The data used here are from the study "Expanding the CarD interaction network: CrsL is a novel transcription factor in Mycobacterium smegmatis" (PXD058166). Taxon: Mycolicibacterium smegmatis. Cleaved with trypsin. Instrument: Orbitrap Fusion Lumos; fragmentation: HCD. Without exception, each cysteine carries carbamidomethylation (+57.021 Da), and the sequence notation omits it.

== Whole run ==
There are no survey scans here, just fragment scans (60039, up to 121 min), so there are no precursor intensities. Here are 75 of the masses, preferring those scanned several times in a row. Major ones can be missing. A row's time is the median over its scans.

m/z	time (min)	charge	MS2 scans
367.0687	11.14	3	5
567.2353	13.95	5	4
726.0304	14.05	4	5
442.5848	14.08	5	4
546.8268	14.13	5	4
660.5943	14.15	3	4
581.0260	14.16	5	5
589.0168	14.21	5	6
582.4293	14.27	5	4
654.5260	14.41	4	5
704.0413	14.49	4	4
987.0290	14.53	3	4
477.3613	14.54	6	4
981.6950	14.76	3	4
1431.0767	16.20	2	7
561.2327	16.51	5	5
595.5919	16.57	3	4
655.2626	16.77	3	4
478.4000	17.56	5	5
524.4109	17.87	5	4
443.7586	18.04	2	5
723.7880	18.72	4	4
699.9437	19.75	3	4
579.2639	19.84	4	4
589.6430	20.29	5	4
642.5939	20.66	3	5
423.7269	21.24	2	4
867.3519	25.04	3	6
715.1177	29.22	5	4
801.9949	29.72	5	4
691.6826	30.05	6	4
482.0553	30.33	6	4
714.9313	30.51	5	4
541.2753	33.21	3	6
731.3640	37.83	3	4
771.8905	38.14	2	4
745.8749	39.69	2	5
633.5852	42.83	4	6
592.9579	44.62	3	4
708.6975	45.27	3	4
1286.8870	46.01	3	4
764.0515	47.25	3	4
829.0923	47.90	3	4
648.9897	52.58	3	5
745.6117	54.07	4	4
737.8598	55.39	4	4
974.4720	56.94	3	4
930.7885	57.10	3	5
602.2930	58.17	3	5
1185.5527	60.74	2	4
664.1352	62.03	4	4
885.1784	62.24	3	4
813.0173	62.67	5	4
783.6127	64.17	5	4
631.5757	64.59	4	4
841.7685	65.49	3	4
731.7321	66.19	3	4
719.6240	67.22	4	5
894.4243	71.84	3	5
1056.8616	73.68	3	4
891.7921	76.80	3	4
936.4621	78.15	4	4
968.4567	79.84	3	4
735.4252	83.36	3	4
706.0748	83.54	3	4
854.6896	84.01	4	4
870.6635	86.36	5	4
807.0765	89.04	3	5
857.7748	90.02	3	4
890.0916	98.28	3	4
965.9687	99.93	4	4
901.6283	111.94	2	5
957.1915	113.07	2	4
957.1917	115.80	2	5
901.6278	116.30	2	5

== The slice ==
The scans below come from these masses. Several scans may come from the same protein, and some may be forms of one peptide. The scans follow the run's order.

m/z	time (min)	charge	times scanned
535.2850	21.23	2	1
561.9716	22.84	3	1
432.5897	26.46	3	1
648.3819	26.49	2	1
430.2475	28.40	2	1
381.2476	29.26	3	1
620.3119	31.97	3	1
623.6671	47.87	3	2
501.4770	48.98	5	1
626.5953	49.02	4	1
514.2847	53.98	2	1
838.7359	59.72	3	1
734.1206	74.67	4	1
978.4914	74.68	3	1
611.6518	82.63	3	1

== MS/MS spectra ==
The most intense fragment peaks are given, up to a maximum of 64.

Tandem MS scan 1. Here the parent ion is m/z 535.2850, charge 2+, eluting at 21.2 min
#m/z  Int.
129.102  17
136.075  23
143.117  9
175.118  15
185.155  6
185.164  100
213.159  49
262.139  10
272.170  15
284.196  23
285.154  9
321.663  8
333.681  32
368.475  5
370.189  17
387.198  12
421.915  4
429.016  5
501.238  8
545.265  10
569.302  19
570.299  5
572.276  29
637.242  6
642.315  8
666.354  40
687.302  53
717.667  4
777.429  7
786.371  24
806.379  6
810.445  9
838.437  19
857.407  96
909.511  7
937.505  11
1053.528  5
Best match: VIAVDANPDR, probability 0.99
Fragment assignments: y1 = 175.118; a2 = 185.164; b2 = 213.159; b3 = 284.196; y3 = 387.198; y4 = 501.238; y5 = 572.276; y6 = 687.302; y7 = 786.371; y8 = 857.407
Likely co-fragmented peptide: SARTEPPVVPPAEPR, 3+, precursor 534.96. Ions: y2 = 272.170; b5 = 545.265; y5 = 569.302; b6 = 642.315; y6 = 666.354; b8 = 838.437; b9 = 937.505

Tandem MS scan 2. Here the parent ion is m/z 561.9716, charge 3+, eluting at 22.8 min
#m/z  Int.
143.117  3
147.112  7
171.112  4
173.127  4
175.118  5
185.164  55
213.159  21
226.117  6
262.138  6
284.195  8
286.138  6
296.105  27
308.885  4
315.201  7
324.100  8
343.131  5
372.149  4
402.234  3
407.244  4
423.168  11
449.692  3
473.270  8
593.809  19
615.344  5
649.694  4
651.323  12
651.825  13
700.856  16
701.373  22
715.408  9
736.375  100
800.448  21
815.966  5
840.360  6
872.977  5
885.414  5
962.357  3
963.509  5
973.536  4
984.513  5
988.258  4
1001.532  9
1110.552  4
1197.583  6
Relative to scan 1, the neutral mass is about 614.34 Da heavier. Recurring here: that scan's b2 and b3. Shifted by that mass: scan 1's y3 to 1001.532 (y9 here).
Best match: VIAVDANPDRGTLSQK, probability 0.90
Fragment assignments: internal AV-28 = 143.117; y1 = 147.112; internal AV = 171.112; a2 = 185.164; b2 = 213.159; b3 = 284.195; internal AVD = 286.138; y11^2 = 593.809; y6-18 = 615.344; y12^2 = 651.323; y12^2 M+1 = 651.825; y13^2 = 700.856; y14^2 = 736.375; y9-17 = 984.513; y9 = 1001.532

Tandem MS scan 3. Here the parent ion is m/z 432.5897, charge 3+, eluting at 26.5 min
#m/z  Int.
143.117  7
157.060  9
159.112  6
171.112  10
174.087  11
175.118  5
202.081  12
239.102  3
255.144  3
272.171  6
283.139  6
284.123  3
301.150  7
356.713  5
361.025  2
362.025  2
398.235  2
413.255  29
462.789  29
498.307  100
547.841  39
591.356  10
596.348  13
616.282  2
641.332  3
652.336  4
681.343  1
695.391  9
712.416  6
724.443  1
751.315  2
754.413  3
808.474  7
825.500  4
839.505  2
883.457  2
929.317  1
Best match: NSVAVLNAVRPR, probability 0.99
Fragment assignments: internal VA-28 = 143.117; internal VA = 171.112; a2 = 174.087; y1 = 175.118; b2 = 202.081; y2-17 = 255.144; y2 = 272.171; b3-18 = 283.139; b3-17 = 284.123; b3 = 301.150; y6^2 = 356.713; internal AVLN = 398.235; y7^2 = 413.255; y8^2 = 462.789; y9^2 = 498.307; y10^2 = 547.841; y11^2 = 591.356; y6-17 = 695.391; y6 = 712.416; y7-17 = 808.474; y7 = 825.500

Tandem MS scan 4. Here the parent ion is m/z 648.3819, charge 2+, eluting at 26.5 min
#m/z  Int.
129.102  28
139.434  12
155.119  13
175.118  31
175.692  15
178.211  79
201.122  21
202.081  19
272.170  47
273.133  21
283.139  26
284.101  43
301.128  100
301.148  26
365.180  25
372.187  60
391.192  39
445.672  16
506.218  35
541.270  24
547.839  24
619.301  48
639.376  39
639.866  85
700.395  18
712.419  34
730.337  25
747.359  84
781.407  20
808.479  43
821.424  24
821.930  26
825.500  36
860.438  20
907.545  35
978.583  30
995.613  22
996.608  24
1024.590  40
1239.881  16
Same neutral mass as scan 3, in a different charge state and at about the same time. The peaks in common include that scan's b2, b3, y1, y2, y6, y7 and y10^2.
Best match: NSVAVLNAVRPR, probability 0.99
Fragment assignments: y1 = 175.118; b2 = 202.081; y2 = 272.170; b3-18 = 283.139; b3 = 301.148; b4 = 372.187; y10^2 = 547.839; precursor-18^2 = 639.376; precursor-17^2 = 639.866; y6 = 712.419; y7-17 = 808.479; y7 = 825.500; y8-17 = 907.545; y9-17 = 978.583; y9 = 995.613; y9 M+1 = 996.608; b10 = 1024.590

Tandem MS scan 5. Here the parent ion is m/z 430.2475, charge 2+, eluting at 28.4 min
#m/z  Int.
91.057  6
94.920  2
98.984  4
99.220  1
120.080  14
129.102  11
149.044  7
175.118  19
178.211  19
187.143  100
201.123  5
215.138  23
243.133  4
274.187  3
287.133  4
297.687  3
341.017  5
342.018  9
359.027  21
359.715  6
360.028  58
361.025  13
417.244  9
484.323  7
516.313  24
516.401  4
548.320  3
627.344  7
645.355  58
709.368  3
Best match: TLEVLER, probability 0.95
Fragment assignments: y1 = 175.118; a2 = 187.143; b2 = 215.138; internal LE = 243.133; y2-17 = 287.133; y3 = 417.244; y4 = 516.313; y5-18 = 627.344; y5 = 645.355

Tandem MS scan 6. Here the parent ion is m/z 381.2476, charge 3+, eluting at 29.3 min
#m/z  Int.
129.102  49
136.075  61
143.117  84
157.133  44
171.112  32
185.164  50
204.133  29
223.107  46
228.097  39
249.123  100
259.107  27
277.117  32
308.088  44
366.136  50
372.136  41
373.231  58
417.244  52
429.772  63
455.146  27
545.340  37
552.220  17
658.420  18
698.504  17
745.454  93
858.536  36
Best match: IAVLSLKGGVGK, probability 0.99
Fragment assignments: y1-18 = 129.102; a2 = 157.133; y2 = 204.133; y8^2 = 373.231; y5 = 417.244; y9^2 = 429.772; y6 = 545.340; y7 = 658.420; y8 = 745.454; y9 = 858.536

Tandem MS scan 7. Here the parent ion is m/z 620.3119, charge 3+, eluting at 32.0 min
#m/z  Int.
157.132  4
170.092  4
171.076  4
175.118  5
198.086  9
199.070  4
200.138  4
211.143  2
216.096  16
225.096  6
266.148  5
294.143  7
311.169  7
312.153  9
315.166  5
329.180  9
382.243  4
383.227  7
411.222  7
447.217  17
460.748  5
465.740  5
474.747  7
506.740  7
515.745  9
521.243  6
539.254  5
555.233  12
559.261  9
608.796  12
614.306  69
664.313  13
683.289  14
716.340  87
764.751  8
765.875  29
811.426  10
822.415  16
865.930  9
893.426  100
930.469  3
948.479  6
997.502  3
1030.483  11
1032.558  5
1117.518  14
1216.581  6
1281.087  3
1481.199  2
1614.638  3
Best match: QSLVSQVSHPLQGCYR, probability 0.99
Fragment assignments: y1 = 175.118; b2-18 = 198.086; b2-17 = 199.070; internal PL = 211.143; b2 = 216.096; internal SH = 225.096; b3-18 = 311.169; b3-17 = 312.153; internal VSQ = 315.166; b3 = 329.180; b4-17 = 411.222; y7^2 = 447.217; b9-18^2 = 474.747; y8^2 = 515.745; y4 = 555.233; y9^2 = 559.261; y10^2 = 608.796; precursor-18^3 = 614.306; y11-17^2 = 664.313; y5 = 683.289; y12^2 = 716.340; y13^2 = 765.875; b8-18 = 811.426; y14^2 = 822.415; y15^2 = 865.930; y7 = 893.426; b9-18 = 948.479; y8 = 1030.483; y9 = 1117.518; y10 = 1216.581

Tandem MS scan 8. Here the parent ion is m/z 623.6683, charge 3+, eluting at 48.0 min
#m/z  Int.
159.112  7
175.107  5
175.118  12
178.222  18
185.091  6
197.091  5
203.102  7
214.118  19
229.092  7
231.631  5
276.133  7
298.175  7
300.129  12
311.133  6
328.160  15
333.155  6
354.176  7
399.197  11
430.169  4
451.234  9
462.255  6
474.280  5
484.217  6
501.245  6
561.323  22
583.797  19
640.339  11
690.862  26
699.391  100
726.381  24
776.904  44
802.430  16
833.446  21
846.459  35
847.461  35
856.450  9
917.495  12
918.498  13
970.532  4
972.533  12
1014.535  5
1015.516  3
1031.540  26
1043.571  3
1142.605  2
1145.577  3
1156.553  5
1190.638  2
Best match: TTITATLGSTFASIRGDR at M+1, probability 0.90
Fragment assignments: a2 = 175.107; y1 = 175.118; b2-18 = 185.091; b2 = 203.102; b3-18 = 298.175; y11^2 = 583.797; y12^2 = 640.339; y13^2 = 690.862; y14^2 = 726.381; y15^2 = 776.904; y16^2 = 833.446; b9 = 846.459; b9 M+1 = 847.461

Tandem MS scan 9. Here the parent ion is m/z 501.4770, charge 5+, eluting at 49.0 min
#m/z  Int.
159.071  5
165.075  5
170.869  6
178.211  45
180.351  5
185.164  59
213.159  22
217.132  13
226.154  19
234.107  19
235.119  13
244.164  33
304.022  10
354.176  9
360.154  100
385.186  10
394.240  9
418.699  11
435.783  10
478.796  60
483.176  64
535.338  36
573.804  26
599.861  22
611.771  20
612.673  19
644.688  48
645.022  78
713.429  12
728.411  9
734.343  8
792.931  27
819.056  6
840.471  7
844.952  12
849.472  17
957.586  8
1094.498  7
Best match: LVPFDPHLEEGAEISLDRLKPK, probability 0.90
Fragment assignments: a2 = 185.164; b2 = 213.159; y2-18 = 226.154; y2 = 244.164; internal PFD = 360.154; y8^2 = 478.796; y9^2 = 535.338; y10^2 = 599.861; y17^3 = 644.688; y17^3 M+1 = 645.022; y13^2 = 728.411; y14^2 = 792.931; y15-18^2 = 840.471; y15^2 = 849.472

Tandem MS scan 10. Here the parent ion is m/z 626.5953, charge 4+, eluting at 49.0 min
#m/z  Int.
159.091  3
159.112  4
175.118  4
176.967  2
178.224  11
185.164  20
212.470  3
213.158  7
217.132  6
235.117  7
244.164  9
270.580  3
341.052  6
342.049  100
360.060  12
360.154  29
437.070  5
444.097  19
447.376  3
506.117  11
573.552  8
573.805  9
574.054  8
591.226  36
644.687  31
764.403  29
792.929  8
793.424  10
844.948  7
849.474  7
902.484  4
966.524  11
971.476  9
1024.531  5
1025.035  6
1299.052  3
Same neutral mass as scan 9, in a different charge state and at about the same time. The peaks in common include that scan's b2, y2, y14^2, y15^2 and y17^3.
Best match: LVPFDPHLEEGAEISLDRLKPK, probability 0.60
Fragment assignments: a2 = 185.164; b2 = 213.158; y2 = 244.164; internal PFD = 360.154; y20^4 = 573.552; y20^4 M+1 = 573.805; y20^4 M+2 = 574.054; y17^3 = 644.687; y20^3 = 764.403; y14^2 = 792.929; y14^2 M+1 = 793.424; y15^2 = 849.474; y17^2 = 966.524

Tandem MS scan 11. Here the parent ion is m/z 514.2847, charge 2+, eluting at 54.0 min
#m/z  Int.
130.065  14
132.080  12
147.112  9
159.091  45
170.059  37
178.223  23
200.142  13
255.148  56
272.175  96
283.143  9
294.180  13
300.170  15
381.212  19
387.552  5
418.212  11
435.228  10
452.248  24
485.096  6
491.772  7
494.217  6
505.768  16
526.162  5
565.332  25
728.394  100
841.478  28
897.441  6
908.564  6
Best match: WLYLASFK, probability 0.99
Fragment assignments: y1 = 147.112; W immonium = 159.091; a2 = 272.175; y2 = 294.180; b2 = 300.170; y3 = 381.212; y4 = 452.248; precursor-17^2 = 505.768; y5 = 565.332; y6 = 728.394; y7 = 841.478

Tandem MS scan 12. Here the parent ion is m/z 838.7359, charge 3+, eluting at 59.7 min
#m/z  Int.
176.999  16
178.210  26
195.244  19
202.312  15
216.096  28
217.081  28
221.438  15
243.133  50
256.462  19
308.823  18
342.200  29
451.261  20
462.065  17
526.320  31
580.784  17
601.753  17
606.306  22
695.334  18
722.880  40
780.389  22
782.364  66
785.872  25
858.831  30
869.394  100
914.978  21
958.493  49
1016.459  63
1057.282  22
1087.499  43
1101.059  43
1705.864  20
Best match: LEVLASESDPAVSEAFSSEDYLR, probability 0.90
Fragment assignments: internal SE = 217.081; b2 = 243.133; b3 = 342.200; y3 = 451.261; b5 = 526.320; y5 = 695.334; y6 = 782.364; y14^2 = 785.872; y7 = 869.394; y8 = 1016.459; y9 = 1087.499

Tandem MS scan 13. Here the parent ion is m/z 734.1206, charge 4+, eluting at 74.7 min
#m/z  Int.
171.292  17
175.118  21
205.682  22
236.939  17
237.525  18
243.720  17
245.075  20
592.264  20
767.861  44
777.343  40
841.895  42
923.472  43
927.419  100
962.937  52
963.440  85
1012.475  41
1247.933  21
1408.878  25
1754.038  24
Best match: EALLELAAVVAGDFGSDRTGALGGADSAGSR, probability 0.60
Fragment assignments: y1 = 175.118; y6 = 592.264; y17^2 = 767.861; y9 = 777.343; y20^2 = 927.419; y21^2 = 962.937; y21^2 M+1 = 963.440; y22^2 = 1012.475

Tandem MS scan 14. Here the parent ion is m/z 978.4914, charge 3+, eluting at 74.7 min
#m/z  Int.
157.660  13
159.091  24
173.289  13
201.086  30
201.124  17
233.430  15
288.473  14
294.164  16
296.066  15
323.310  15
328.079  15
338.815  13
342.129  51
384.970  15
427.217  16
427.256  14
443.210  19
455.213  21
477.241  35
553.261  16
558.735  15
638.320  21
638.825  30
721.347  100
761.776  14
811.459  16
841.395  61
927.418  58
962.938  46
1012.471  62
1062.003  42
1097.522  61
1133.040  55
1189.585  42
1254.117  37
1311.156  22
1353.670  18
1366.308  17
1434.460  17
Best match: EALLELAAVVAGDFGSDRTGALGGADSAGSR, probability 0.90
Fragment assignments: b2 = 201.086; b4 = 427.256; y5 = 477.241; y14^2 = 638.320; y14^2 M+1 = 638.825; b8 = 811.459; y18^2 = 841.395; y20^2 = 927.418; y21^2 = 962.938; y22^2 = 1012.471; y23^2 = 1062.003; y24^2 = 1097.522; y25^2 = 1133.040; y26^2 = 1189.585; y27^2 = 1254.117

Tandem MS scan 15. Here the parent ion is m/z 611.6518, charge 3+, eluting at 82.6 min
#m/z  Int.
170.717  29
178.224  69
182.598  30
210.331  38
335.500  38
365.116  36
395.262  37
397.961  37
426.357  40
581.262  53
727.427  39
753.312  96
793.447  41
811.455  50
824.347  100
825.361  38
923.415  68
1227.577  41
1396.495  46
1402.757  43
Best match: EALLELAAVVAGDFGSDR, probability 0.90
Fragment assignments: y5 = 581.262; y7 = 753.312; b8-18 = 793.447; b8 = 811.455; y8 = 824.347; y9 = 923.415

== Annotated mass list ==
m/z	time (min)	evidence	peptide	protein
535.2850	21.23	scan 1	VIAVDANPDR	ATPases involved in chromosome partitioning (I7G4I1)
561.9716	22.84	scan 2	VIAVDANPDRGTLSQK	ATPases involved in chromosome partitioning (I7G4I1)
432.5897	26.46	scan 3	NSVAVLNAVRPR	ATPases involved in chromosome partitioning (I7G4I1)
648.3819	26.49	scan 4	NSVAVLNAVRPR	ATPases involved in chromosome partitioning (I7G4I1)
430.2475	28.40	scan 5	TLEVLER	ATPases involved in chromosome partitioning (I7G4I1)
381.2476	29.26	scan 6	IAVLSLKGGVGK	ATPases involved in chromosome partitioning (I7G4I1)
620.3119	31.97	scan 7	QSLVSQVSHPLQGCYR	ATPases involved in chromosome partitioning (I7G4I1)
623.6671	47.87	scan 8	TTITATLGSTFASIRGDR at M+1	ATPases involved in chromosome partitioning (I7G4I1)
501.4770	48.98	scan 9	LVPFDPHLEEGAEISLDRLKPK	ATPases involved in chromosome partitioning (I7G4I1)
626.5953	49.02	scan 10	LVPFDPHLEEGAEISLDRLKPK (uncertain)	ATPases involved in chromosome partitioning (I7G4I1), if the peptide is right
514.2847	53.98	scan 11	WLYLASFK	ATPases involved in chromosome partitioning (I7G4I1)
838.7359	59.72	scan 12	LEVLASESDPAVSEAFSSEDYLR	ATPases involved in chromosome partitioning (I7G4I1)
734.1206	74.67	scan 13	EALLELAAVVAGDFGSDRTGALGGADSAGSR (uncertain)	ATPases involved in chromosome partitioning (I7G4I1), if the peptide is right
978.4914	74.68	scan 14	EALLELAAVVAGDFGSDRTGALGGADSAGSR	ATPases involved in chromosome partitioning (I7G4I1)
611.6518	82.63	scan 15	EALLELAAVVAGDFGSDR	ATPases involved in chromosome partitioning (I7G4I1)

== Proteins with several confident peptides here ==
- Scans 1, 2, 3, 4, 5, 6, 7, 8, 9, 11, 12, 14 and 15: 12 peptides of ATPases involved in chromosome partitioning (MSMEI_0949, I7G4I1). These scans cover residues 141-148, 162-223, 259-288, 348-359, 381-402 and 405-435 of its 442 residues. Scans 10 and 13 may belong here too.